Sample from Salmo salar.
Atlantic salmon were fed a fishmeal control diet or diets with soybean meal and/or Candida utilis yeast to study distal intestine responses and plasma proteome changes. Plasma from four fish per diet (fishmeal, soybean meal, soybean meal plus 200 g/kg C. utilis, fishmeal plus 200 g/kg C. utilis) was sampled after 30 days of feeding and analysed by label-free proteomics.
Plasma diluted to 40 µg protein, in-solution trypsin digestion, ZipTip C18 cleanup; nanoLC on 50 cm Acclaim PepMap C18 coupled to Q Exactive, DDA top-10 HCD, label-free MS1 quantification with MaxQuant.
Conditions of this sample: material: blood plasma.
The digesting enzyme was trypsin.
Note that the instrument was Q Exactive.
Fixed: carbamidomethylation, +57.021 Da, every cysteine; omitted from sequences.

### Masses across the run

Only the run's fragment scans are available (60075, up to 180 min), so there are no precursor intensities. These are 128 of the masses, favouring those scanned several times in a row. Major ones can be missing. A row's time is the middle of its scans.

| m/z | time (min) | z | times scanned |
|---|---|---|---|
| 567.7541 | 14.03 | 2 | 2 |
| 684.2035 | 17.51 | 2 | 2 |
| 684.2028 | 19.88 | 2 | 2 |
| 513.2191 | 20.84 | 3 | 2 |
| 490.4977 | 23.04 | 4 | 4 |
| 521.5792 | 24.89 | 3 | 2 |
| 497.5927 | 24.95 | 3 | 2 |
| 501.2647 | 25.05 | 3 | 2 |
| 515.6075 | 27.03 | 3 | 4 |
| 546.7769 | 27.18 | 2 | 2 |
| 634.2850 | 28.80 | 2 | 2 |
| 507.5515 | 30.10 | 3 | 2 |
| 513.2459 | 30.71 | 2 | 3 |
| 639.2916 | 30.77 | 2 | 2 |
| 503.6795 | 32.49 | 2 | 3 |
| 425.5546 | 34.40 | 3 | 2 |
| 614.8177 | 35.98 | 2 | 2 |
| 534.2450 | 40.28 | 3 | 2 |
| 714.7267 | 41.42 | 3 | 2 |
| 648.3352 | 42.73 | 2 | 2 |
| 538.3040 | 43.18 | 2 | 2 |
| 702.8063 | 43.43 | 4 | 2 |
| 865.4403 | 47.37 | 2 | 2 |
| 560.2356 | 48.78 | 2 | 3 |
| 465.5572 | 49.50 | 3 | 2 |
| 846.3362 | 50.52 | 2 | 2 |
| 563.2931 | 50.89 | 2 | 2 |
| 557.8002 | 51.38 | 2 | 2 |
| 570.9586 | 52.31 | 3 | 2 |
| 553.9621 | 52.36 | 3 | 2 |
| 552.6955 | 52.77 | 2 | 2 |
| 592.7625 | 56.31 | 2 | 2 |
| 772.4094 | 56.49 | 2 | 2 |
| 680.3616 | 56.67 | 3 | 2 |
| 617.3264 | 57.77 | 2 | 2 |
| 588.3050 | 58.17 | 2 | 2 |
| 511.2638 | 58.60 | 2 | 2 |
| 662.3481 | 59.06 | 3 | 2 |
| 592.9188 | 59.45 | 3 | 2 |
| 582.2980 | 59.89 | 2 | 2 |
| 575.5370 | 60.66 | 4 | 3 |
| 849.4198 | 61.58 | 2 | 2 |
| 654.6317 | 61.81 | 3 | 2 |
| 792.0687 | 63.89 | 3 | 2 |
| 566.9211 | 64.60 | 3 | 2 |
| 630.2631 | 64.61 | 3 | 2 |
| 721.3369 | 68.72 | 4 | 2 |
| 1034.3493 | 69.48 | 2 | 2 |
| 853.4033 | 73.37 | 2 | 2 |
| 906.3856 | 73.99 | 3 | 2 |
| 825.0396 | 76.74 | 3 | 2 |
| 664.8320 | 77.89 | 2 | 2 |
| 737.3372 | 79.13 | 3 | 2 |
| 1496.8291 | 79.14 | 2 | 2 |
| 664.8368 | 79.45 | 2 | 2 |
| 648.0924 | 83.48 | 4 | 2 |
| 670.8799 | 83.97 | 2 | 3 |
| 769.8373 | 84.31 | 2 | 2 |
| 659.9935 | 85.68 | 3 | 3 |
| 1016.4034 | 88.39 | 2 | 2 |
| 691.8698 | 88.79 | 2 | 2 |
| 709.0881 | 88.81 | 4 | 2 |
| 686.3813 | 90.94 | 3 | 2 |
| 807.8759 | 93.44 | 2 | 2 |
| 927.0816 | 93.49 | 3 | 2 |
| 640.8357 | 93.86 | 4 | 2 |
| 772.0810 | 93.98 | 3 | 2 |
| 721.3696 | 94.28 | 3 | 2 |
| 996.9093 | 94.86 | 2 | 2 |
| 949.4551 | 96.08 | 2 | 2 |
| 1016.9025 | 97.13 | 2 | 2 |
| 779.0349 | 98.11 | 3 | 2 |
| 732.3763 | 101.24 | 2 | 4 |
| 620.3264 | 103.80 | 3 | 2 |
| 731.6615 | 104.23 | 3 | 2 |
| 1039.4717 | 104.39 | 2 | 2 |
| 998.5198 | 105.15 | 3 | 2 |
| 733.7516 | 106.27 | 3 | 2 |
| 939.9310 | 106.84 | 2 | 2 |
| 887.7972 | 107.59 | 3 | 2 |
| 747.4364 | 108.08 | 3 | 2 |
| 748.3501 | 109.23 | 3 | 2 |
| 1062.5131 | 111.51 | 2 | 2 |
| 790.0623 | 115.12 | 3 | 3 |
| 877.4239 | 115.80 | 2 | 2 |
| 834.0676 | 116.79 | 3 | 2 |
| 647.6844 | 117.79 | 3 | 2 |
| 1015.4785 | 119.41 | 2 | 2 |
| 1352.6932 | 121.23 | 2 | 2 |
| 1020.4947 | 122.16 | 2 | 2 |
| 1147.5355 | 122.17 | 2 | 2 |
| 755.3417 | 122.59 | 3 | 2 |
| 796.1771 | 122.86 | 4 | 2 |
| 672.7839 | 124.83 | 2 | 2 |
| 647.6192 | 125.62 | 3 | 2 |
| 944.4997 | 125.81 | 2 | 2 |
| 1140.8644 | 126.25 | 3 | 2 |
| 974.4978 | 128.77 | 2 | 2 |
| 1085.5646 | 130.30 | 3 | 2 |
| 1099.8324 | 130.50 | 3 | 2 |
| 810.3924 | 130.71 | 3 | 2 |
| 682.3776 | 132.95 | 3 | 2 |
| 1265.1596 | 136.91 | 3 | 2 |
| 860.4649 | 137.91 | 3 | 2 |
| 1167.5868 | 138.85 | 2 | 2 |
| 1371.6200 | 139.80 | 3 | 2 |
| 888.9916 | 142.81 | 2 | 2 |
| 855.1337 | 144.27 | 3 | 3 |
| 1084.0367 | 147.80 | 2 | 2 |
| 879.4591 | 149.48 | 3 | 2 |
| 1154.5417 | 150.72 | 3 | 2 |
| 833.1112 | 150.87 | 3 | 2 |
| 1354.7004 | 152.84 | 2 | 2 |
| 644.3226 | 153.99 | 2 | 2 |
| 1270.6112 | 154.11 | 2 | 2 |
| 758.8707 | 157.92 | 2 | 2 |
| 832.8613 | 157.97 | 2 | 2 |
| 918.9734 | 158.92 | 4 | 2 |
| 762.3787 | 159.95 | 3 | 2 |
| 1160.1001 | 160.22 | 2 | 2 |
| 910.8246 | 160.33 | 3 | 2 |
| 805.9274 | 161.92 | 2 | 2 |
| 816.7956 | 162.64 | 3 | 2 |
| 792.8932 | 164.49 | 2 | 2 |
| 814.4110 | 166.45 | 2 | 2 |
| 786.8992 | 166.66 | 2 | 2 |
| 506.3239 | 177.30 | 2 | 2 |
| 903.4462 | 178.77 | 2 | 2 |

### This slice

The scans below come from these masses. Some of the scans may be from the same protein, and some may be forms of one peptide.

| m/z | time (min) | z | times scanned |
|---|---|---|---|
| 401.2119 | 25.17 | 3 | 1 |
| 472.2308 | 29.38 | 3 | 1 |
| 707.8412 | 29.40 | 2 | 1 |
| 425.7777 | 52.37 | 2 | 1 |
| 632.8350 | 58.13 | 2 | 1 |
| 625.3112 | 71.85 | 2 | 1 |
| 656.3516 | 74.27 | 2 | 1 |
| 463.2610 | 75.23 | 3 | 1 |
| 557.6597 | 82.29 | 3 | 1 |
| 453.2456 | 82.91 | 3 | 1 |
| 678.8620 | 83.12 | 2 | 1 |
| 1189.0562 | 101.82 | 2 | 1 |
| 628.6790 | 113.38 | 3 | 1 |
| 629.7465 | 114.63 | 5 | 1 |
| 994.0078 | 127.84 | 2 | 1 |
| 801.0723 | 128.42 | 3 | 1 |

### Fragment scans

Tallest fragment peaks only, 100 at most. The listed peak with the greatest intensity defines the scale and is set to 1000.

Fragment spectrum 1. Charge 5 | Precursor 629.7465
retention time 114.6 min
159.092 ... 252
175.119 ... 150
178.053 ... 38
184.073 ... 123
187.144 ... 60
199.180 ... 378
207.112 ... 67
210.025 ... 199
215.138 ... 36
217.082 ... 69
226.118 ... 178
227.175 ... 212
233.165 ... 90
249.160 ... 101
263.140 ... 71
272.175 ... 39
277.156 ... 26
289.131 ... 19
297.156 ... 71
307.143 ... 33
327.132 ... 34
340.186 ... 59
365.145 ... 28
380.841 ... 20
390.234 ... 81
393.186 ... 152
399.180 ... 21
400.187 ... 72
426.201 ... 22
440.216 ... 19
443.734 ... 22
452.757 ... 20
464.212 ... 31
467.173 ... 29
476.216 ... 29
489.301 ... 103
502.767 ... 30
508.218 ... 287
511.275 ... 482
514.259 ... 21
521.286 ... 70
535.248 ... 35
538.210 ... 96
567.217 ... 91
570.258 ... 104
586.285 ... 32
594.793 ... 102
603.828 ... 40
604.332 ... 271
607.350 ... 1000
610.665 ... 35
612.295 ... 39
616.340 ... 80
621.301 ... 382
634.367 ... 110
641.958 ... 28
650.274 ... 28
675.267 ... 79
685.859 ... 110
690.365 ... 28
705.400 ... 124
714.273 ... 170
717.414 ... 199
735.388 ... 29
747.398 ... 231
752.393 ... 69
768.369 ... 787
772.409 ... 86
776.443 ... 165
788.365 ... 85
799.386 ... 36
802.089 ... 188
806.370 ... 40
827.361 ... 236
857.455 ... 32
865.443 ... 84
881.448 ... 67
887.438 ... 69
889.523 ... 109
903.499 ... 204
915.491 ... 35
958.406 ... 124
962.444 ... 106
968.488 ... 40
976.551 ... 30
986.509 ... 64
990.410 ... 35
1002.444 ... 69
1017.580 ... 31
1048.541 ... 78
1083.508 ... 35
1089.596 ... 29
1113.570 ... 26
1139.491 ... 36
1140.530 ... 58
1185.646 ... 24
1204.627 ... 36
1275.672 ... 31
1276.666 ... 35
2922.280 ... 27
Top candidate: LLVYYILHGEKTPELVADSVWIDVKDK as its M+1 isotope [probable, 90%]
Protein: Complement C5 isoform X1 (c5, A0A1S3PRG9)
Fragment matches: 159.092 -> W immonium, 199.180 -> a2, 227.175 -> b2, 390.234 -> y3, 443.734 -> y7-NH3 2+, 489.301 -> b4, 604.332 -> y5, 634.367 -> b5-H2O, 717.414 -> y6, 857.455 -> y15 2+, 903.499 -> y7, 1089.596 -> y9, 1204.627 -> y10, 1275.672 -> y11, 1276.666 -> y11 isotope

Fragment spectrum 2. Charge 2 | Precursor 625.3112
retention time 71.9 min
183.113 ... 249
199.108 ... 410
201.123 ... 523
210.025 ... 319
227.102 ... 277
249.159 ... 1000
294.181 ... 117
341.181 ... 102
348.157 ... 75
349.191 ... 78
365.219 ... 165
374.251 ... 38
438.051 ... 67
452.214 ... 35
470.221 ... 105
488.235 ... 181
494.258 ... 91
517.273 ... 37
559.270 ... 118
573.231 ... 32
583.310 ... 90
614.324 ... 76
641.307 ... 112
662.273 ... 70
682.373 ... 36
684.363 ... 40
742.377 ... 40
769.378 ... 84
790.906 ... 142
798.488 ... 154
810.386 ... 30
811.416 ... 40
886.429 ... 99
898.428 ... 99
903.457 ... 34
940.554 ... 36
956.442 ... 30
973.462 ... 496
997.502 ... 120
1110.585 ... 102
Top candidate: YISSGTFEAFK [confident, 99%]
Protein: Complement C5 isoform X1 (c5, A0A1S3PRG9)
Fragment matches: 249.159 -> a2, 294.181 -> y2, 348.157 -> int(FEA), 365.219 -> y3, 494.258 -> y4, 742.377 -> y6, 886.429 -> y8, 956.442 -> b9, 973.462 -> y9

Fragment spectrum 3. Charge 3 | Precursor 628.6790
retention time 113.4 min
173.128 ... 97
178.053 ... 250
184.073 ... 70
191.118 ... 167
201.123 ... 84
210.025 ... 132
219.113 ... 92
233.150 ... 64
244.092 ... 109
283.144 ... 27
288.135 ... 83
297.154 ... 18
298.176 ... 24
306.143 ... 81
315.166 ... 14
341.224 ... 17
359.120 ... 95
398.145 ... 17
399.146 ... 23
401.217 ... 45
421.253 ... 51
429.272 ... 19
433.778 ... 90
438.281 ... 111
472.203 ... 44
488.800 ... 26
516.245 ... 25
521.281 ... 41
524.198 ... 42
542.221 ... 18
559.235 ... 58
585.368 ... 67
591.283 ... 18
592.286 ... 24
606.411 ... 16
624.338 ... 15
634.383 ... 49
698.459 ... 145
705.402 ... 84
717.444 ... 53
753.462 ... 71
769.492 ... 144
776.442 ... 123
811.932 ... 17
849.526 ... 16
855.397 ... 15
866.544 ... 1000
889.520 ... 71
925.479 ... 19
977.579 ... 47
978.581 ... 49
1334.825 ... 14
Top candidate: AFSLNEDLQPALRPVTL [confident, 99%]
Protein: Complement C5 isoform X1 (c5, A0A1S3PRG9)
Fragment matches: 173.128 -> int(SL-CO), 191.118 -> a2, 201.123 -> int(SL), 219.113 -> b2, 233.150 -> y2, 244.092 -> int(NE), 288.135 -> b3-H2O, 297.154 -> int(QPA), 298.176 -> int(PVT), 306.143 -> b3, 315.166 -> int(SLN), 341.224 -> y6-NH3 2+, 359.120 -> int(NED), 401.217 -> b4-H2O, 429.272 -> y4, 433.778 -> y8 2+, 438.281 -> int(PALR), 472.203 -> int(LNED), 488.800 -> y9-H2O 2+, 516.245 -> b5-NH3, 585.368 -> y5, 698.459 -> y6, 769.492 -> y7, 849.526 -> y8-NH3, 866.544 -> y8, 977.579 -> y9-NH3, 978.581 -> y9-NH3 isotope

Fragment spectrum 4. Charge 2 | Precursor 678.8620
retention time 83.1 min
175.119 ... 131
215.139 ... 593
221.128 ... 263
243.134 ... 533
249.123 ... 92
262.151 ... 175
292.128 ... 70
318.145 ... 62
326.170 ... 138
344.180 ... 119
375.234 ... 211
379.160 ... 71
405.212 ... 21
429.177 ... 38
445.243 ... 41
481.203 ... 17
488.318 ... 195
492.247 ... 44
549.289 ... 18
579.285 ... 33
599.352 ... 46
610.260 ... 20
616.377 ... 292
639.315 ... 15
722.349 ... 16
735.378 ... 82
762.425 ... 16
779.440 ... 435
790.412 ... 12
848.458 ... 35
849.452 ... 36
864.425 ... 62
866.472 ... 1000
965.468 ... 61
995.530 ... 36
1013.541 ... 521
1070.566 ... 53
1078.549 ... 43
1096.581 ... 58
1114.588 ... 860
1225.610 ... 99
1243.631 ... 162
Top candidate: IETFSYQIISR [confident, 99%]
Protein: Complement C5 isoform X1 (c5, A0A1S3PRG9)
Fragment matches: 175.119 -> y1, 215.139 -> a2, 221.128 -> int(TF-CO), 243.134 -> b2, 249.123 -> int(TF), 262.151 -> y2, 292.128 -> int(YQ), 326.170 -> b3-H2O, 344.180 -> b3, 375.234 -> y3, 379.160 -> int(SYQ), 405.212 -> int(YQI), 488.318 -> y4, 492.247 -> int(SYQI), 549.289 -> y9-NH3 2+, 599.352 -> y5-NH3, 616.377 -> y5, 779.440 -> y6, 848.458 -> y7-H2O, 849.452 -> y7-NH3, 866.472 -> y7, 965.468 -> b8-NH3, 995.530 -> y8-H2O, 1013.541 -> y8, 1078.549 -> b9-NH3, 1096.581 -> y9-H2O, 1114.588 -> y9, 1225.610 -> y10-H2O, 1243.631 -> y10

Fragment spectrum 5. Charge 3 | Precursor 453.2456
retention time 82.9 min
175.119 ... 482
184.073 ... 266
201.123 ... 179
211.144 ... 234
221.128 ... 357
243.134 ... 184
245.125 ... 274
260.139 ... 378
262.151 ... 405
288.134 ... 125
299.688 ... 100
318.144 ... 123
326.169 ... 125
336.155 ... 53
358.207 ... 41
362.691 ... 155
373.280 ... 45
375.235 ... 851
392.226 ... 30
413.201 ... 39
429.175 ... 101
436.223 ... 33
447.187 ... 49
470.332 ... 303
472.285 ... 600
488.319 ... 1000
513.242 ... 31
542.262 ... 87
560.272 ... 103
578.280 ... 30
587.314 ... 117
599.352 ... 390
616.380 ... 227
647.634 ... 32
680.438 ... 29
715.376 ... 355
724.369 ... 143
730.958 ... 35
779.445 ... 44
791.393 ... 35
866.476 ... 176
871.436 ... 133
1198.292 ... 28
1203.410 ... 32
Top candidate: IETFSYQIISR as its M+1 isotope [confident, 99%]
Protein: Complement C5 isoform X1 (c5, A0A1S3PRG9)
Fragment matches: 175.119 -> y1, 201.123 -> int(IS), 243.134 -> b2, 245.125 -> y2-NH3, 262.151 -> y2, 299.688 -> y5-H2O 2+, 318.144 -> int(TFS-H2O), 326.169 -> b3-H2O, 336.155 -> int(TFS), 358.207 -> y3-NH3, 375.235 -> y3, 488.319 -> y4, 560.272 -> b5-H2O, 578.280 -> b5, 599.352 -> y5-NH3, 616.380 -> y5, 779.445 -> y6, 866.476 -> y7

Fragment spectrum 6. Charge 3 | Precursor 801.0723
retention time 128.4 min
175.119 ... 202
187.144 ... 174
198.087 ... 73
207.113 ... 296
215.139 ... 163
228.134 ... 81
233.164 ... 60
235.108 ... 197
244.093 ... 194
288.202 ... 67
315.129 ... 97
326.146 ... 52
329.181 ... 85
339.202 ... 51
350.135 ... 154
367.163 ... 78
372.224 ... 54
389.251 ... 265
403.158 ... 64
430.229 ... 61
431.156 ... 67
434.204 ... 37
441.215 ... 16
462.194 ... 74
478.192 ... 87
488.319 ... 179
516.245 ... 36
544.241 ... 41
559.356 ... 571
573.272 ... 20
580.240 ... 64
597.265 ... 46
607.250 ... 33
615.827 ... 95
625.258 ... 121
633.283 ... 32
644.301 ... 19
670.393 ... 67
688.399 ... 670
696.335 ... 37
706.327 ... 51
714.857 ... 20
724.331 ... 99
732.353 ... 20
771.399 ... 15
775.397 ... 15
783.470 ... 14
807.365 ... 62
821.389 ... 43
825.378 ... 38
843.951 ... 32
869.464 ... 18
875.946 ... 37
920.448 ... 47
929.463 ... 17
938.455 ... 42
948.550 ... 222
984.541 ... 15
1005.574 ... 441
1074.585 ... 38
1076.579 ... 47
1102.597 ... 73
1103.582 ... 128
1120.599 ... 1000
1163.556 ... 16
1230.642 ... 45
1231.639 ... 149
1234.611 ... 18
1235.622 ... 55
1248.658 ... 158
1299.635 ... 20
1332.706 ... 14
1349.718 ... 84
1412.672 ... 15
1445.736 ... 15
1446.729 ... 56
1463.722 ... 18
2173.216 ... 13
Top candidate: YADQFVTLNTQN[Deamidated]GFLEAVTLR [confident, 99%]
Protein: Complement C5 isoform X1 (c5, A0A1S3PRG9)
Fragment matches: 175.119 -> y1, 187.144 -> int(TL-CO), 207.113 -> a2, 215.139 -> int(TL), 228.134 -> int(LN), 235.108 -> b2, 244.093 -> int(DQ), 288.202 -> y2, 315.129 -> int(ADQ), 329.181 -> int(TLN), 350.135 -> b3, 372.224 -> y3-NH3, 389.251 -> y3, 430.229 -> int(TLNT), 478.192 -> b4, 488.319 -> y4, 559.356 -> y5, 597.265 -> a5, 607.250 -> b5-H2O, 615.827 -> y11-H2O 2+, 625.258 -> b5, 670.393 -> y6-H2O, 688.399 -> y6, 696.335 -> a6, 724.331 -> b6, 783.470 -> y7-H2O, 807.365 -> b7-H2O, 825.378 -> b7, 920.448 -> b8-H2O, 938.455 -> b8, 948.550 -> y8, 1005.574 -> y9, 1102.597 -> y10-H2O, 1103.582 -> y10-NH3, 1120.599 -> y10, 1230.642 -> y11-H2O, 1231.639 -> y11-NH3, 1248.658 -> y11, 1349.718 -> y12, 1445.736 -> y13-H2O, 1446.729 -> y13-NH3

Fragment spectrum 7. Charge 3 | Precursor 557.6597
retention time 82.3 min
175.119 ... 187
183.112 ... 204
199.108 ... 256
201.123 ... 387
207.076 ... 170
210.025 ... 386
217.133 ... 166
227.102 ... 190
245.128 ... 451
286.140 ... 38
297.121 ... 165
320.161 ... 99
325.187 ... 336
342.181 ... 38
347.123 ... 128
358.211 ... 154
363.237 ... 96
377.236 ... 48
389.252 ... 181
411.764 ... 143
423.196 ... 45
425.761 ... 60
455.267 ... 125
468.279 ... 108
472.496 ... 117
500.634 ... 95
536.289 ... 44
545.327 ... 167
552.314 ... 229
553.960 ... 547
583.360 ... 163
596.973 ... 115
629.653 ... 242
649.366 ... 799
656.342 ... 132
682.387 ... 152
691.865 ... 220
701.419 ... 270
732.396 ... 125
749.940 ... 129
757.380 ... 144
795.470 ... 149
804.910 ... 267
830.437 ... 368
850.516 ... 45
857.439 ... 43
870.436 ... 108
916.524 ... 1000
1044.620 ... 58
Top candidate: ATPPFIKPGLPYTIR [confident, 99%]
Protein: Complement C5 isoform X1 (c5, A0A1S3PRG9)
Fragment matches: 175.119 -> y1, 325.187 -> y5 2+, 342.181 -> int(PPF), 358.211 -> int(PFI), 389.252 -> y3, 455.267 -> b9 2+, 552.314 -> y4, 583.360 -> int(PPFIK), 649.366 -> y5, 701.419 -> y12 2+, 749.940 -> y13 2+, 916.524 -> y8, 1044.620 -> y9

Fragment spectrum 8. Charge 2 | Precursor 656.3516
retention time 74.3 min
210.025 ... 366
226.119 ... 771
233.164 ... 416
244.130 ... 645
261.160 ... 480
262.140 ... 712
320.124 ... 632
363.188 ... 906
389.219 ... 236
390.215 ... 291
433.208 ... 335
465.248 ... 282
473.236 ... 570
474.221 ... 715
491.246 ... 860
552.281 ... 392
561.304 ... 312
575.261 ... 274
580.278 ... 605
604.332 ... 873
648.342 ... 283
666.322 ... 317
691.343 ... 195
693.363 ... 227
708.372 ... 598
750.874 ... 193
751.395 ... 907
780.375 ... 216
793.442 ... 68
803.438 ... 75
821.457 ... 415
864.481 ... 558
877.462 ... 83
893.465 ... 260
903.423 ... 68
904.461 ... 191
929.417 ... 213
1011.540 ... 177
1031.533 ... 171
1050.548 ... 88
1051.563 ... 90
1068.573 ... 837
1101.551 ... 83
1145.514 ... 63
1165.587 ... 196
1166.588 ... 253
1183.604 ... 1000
Top candidate: KN[Deamidated]GFLFIQTDK [confident, 99%]
Protein: Complement C5 isoform X1 (c5, A0A1S3PRG9)
Fragment matches: 226.119 -> b2-H2O, 233.164 -> int(FL-CO), 244.130 -> b2, 261.160 -> int(FL), 262.140 -> y2, 320.124 -> int(N[Deamidated]GF), 363.188 -> y3, 389.219 -> int(FIQ), 433.208 -> int(N[Deamidated]GFL), 465.248 -> int(GFLF), 473.236 -> y4-H2O, 474.221 -> y4-NH3, 491.246 -> y4, 561.304 -> b5, 604.332 -> y5, 691.343 -> b6-NH3, 708.372 -> b6, 751.395 -> y6, 803.438 -> b7-H2O, 821.457 -> b7, 864.481 -> y7, 1011.540 -> y8, 1068.573 -> y9, 1165.587 -> b10, 1166.588 -> b10 isotope, 1183.604 -> y10

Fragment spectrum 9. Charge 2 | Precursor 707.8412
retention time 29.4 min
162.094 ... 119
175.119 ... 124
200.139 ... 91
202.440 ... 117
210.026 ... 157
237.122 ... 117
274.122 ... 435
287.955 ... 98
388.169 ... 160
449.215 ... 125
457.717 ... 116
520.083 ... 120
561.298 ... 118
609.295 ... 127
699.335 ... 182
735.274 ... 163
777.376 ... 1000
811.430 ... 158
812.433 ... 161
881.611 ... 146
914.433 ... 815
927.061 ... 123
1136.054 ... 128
Top candidate: ICNLHSEVESAR [confident, 99%]
Protein: Complement C5 isoform X1 (c5, A0A1S3PRG9)
Fragment matches: 175.119 -> y1, 274.122 -> b2, 388.169 -> b3, 457.717 -> y8 2+, 561.298 -> y5, 699.335 -> p-NH3 2+, 777.376 -> y7, 914.433 -> y8

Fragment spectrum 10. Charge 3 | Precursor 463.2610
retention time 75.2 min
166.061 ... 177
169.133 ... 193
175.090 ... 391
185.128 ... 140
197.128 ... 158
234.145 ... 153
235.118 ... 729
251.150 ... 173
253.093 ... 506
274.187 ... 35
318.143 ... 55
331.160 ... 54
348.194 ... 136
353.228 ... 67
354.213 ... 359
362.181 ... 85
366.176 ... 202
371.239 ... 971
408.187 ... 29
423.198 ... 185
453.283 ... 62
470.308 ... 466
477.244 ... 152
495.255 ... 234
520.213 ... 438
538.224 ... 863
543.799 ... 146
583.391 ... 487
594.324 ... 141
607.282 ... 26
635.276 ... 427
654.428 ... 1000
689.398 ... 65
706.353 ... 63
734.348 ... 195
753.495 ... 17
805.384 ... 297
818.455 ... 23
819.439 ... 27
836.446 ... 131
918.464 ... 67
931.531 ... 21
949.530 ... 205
Top candidate: DHLGDPVALVPVR [confident, 99%]
Protein: Complement C5 isoform X1 (c5, A0A1S3PRG9)
Fragment matches: 169.133 -> int(PV-CO), 185.128 -> int(AL), 197.128 -> int(PV), 251.150 -> int(HL), 253.093 -> b2, 274.187 -> y2, 318.143 -> b6 2+, 353.228 -> y3-H2O, 354.213 -> y3-NH3, 366.176 -> b3, 371.239 -> y3, 423.198 -> b4, 453.283 -> y4-NH3, 470.308 -> y4, 520.213 -> b5-H2O, 538.224 -> b5, 583.391 -> y5, 607.282 -> a6, 635.276 -> b6, 654.428 -> y6, 706.353 -> a7, 734.348 -> b7, 753.495 -> y7, 805.384 -> b8, 918.464 -> b9
Probably mixed in: AMPHLEIVFNSK, 3+, precursor 462.58. Ions: 234.145 -> y2, 495.255 -> y4, 594.324 -> y5, 836.446 -> y7, 949.530 -> y8

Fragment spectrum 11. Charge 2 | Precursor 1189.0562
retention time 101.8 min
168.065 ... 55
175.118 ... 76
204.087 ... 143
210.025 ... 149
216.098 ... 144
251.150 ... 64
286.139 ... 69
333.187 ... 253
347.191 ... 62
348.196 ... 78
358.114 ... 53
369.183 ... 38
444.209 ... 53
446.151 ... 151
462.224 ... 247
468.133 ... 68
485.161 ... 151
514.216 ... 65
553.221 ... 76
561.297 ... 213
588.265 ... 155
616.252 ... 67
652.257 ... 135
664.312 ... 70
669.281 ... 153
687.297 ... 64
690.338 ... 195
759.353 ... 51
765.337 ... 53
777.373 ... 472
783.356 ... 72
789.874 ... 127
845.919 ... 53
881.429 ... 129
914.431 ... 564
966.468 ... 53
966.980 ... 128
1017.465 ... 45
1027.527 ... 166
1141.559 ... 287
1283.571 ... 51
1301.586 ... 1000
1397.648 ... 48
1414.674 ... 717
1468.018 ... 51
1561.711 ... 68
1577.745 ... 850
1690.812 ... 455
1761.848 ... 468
Compared with scan 9, this peptide measures about 962.43 Da heavier. The peaks in common include scan 9's y1, y5, y7 and y8.
Top candidate: TNDDGIALYICNLHSEVESAR [confident, 99%]
Protein: Complement C5 isoform X1 (c5, A0A1S3PRG9)
Fragment matches: 175.118 -> y1, 216.098 -> b2, 251.150 -> int(LH), 286.139 -> int(DGI), 333.187 -> y3, 446.151 -> b4, 462.224 -> y4, 485.161 -> b5-H2O, 561.297 -> y5, 588.265 -> a6, 616.252 -> b6, 669.281 -> b7-H2O, 687.297 -> b7, 690.338 -> y6, 759.353 -> y7-H2O, 777.373 -> y7, 783.356 -> b8-NH3, 845.919 -> y14 2+, 881.429 -> y15 2+, 914.431 -> y8, 966.468 -> y17 2+, 1027.527 -> y9, 1141.559 -> y10, 1283.571 -> y11-H2O, 1301.586 -> y11, 1397.648 -> y12-NH3, 1414.674 -> y12, 1577.745 -> y13, 1690.812 -> y14, 1761.848 -> y15

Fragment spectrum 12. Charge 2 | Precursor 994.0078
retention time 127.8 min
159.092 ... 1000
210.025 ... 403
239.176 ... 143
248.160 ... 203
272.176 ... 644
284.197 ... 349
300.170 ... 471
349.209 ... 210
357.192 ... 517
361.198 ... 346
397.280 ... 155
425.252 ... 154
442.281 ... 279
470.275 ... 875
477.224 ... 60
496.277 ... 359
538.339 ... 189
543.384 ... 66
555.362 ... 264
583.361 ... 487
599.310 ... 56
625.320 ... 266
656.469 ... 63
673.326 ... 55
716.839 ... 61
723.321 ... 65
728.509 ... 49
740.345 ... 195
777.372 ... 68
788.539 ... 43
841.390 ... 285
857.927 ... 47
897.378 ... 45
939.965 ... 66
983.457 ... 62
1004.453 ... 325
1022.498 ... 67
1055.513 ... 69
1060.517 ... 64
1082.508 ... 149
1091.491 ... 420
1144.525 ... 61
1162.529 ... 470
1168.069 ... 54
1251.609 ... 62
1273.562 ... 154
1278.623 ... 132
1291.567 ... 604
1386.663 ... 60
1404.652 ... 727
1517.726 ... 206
Top candidate: LGIWIIEASYTDEFTTK [confident, 99%]
Protein: Complement C5 isoform X1 (c5, A0A1S3PRG9)
Fragment matches: 159.092 -> W immonium, 248.160 -> y2, 272.176 -> int(IW-CO), 284.197 -> b3, 300.170 -> int(IW), 349.209 -> y3, 357.192 -> int(GIW), 442.281 -> a4, 470.275 -> b4, 496.277 -> y4, 555.362 -> a5, 583.361 -> b5, 625.320 -> y5, 723.321 -> y6-NH3, 740.345 -> y6, 841.390 -> y7, 1004.453 -> y8, 1091.491 -> y9, 1144.525 -> y10-H2O, 1162.529 -> y10, 1273.562 -> y11-H2O, 1291.567 -> y11, 1404.652 -> y12, 1517.726 -> y13

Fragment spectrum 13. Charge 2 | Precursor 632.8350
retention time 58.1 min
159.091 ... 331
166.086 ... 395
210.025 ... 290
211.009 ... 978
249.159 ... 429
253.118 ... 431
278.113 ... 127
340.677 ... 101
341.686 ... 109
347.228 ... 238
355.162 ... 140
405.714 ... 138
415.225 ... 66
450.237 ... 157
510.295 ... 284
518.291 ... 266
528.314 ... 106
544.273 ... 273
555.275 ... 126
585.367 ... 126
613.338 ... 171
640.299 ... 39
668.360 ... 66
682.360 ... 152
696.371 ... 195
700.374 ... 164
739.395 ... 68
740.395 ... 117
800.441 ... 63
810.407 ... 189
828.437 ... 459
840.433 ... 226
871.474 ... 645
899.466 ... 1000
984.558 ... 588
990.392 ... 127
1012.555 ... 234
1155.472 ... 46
Top candidate: RLQGTGSQAISF [confident, 99%]
Protein: Complement C5 isoform X1 (c5, A0A1S3PRG9)
Fragment matches: 166.086 -> y1, 253.118 -> y2, 341.686 -> b7-H2O 2+, 405.714 -> b8-H2O 2+, 450.237 -> b9 2+, 613.338 -> b6, 682.360 -> b7-H2O, 700.374 -> b7, 800.441 -> a8, 810.407 -> y8, 828.437 -> b8, 871.474 -> a9, 899.466 -> b9, 984.558 -> a10, 1012.555 -> b10

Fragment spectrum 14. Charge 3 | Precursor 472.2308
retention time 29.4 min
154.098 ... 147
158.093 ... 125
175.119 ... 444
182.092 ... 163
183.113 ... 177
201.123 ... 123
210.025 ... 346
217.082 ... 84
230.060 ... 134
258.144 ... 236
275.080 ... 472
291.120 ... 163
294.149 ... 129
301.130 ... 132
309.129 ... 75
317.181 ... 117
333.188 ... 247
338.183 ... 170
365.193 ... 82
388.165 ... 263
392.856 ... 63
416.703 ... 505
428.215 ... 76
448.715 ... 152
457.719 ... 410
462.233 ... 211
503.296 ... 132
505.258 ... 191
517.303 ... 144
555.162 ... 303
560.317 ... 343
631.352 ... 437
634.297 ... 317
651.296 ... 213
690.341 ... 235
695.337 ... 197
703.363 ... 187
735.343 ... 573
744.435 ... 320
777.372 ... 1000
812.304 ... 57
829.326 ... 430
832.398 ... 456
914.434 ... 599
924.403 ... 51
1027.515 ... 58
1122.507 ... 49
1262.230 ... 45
The same neutral mass as scan 9, at another charge and at about the same time. Recurring here: that scan's b3, y1, y7, y8 and y8 2+.
Top candidate: ICNLHSEVESAR [confident, 99%]
Protein: Complement C5 isoform X1 (c5, A0A1S3PRG9)
Fragment matches: 158.093 -> y1-NH3, 175.119 -> y1, 333.188 -> y3, 338.183 -> int(LHS), 365.193 -> int(NLH), 388.165 -> b3, 448.715 -> y8-H2O 2+, 457.719 -> y8 2+, 462.233 -> y4, 505.258 -> y9-H2O 2+, 651.296 -> y11 2+, 690.341 -> y6, 777.372 -> y7, 914.434 -> y8, 1027.515 -> y9

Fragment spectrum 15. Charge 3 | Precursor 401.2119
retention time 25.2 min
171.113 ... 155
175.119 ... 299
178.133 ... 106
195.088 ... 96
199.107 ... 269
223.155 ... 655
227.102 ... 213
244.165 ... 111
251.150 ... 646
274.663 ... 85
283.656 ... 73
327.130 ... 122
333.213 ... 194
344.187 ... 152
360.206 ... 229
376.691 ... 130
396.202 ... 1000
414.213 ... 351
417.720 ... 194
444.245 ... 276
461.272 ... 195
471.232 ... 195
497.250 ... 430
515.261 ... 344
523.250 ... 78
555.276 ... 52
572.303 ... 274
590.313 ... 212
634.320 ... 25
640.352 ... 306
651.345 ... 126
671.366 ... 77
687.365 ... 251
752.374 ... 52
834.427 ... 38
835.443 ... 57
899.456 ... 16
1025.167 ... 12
Top candidate: HIYTPEQSVK [confident, 99%]
Protein: Complement C5 isoform X1 (c5, A0A1S3PRG9)
Fragment matches: 171.113 -> int(TP-CO), 199.107 -> int(TP), 223.155 -> a2, 227.102 -> int(PE), 251.150 -> b2, 333.213 -> y3, 344.187 -> y6 2+, 396.202 -> b3-H2O, 414.213 -> b3, 444.245 -> y4-NH3, 461.272 -> y4, 497.250 -> b4-H2O, 515.261 -> b4, 572.303 -> y5-H2O, 590.313 -> y5, 687.365 -> y6

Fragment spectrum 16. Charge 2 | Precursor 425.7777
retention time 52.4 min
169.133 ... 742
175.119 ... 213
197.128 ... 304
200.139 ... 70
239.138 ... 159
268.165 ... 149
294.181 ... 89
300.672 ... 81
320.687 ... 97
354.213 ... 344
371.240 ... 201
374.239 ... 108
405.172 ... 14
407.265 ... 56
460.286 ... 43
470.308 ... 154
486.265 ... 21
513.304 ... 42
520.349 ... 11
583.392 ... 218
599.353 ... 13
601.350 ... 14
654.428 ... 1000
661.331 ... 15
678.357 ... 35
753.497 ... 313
Compared with scan 10, the neutral mass is about 537.22 Da lighter. Shared peaks include scan 10's y3, y4, y5, y6 and y7. Shifted by that mass: scan 10's b7 to 197.128 (b2 here), b8 to 268.165 (b3 here).
Top candidate: PVALVPVR [confident, 99%]
Protein: Complement C5 isoform X1 (c5, A0A1S3PRG9)
Fragment matches: 169.133 -> a2, 175.119 -> y1, 197.128 -> b2, 268.165 -> b3, 354.213 -> y3-NH3, 371.240 -> y3, 470.308 -> y4, 583.392 -> y5, 654.428 -> y6, 753.497 -> y7

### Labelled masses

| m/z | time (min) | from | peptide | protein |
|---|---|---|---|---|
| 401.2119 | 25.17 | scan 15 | HIYTPEQSVK | Complement C5 isoform X1 (A0A1S3PRG9) |
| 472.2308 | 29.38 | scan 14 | ICNLHSEVESAR | Complement C5 isoform X1 (A0A1S3PRG9) |
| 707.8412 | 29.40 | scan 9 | ICNLHSEVESAR | Complement C5 isoform X1 (A0A1S3PRG9) |
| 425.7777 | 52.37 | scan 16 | PVALVPVR | Complement C5 isoform X1 (A0A1S3PRG9) |
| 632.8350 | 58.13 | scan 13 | RLQGTGSQAISF | Complement C5 isoform X1 (A0A1S3PRG9) |
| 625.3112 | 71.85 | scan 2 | YISSGTFEAFK | Complement C5 isoform X1 (A0A1S3PRG9) |
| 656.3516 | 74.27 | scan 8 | KN[Deamidated]GFLFIQTDK | Complement C5 isoform X1 (A0A1S3PRG9) |
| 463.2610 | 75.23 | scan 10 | DHLGDPVALVPVR | Complement C5 isoform X1 (A0A1S3PRG9) |
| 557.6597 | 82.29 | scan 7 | ATPPFIKPGLPYTIR | Complement C5 isoform X1 (A0A1S3PRG9) |
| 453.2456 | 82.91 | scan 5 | IETFSYQIISR as its M+1 isotope | Complement C5 isoform X1 (A0A1S3PRG9) |
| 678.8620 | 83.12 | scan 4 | IETFSYQIISR | Complement C5 isoform X1 (A0A1S3PRG9) |
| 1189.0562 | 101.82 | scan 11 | TNDDGIALYICNLHSEVESAR | Complement C5 isoform X1 (A0A1S3PRG9) |
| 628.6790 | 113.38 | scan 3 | AFSLNEDLQPALRPVTL | Complement C5 isoform X1 (A0A1S3PRG9) |
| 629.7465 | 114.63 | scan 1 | LLVYYILHGEKTPELVADSVWIDVKDK as its M+1 isotope | Complement C5 isoform X1 (A0A1S3PRG9) |
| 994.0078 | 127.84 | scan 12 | LGIWIIEASYTDEFTTK | Complement C5 isoform X1 (A0A1S3PRG9) |
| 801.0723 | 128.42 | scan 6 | YADQFVTLNTQN[Deamidated]GFLEAVTLR | Complement C5 isoform X1 (A0A1S3PRG9) |

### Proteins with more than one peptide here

- Scans 1, 2, 3, 4, 5, 6, 7, 8, 9, 10, 11, 12, 13, 14, 15 and 16: 14 peptides of Complement C5 isoform X1 (c5, A0A1S3PRG9). These scans cover residues 67-87, 121-141, 144-160, 196-212, 237-247, 356-370, 375-387, 416-436, 500-510, 521-532 and 544-570 of its 1692 residues.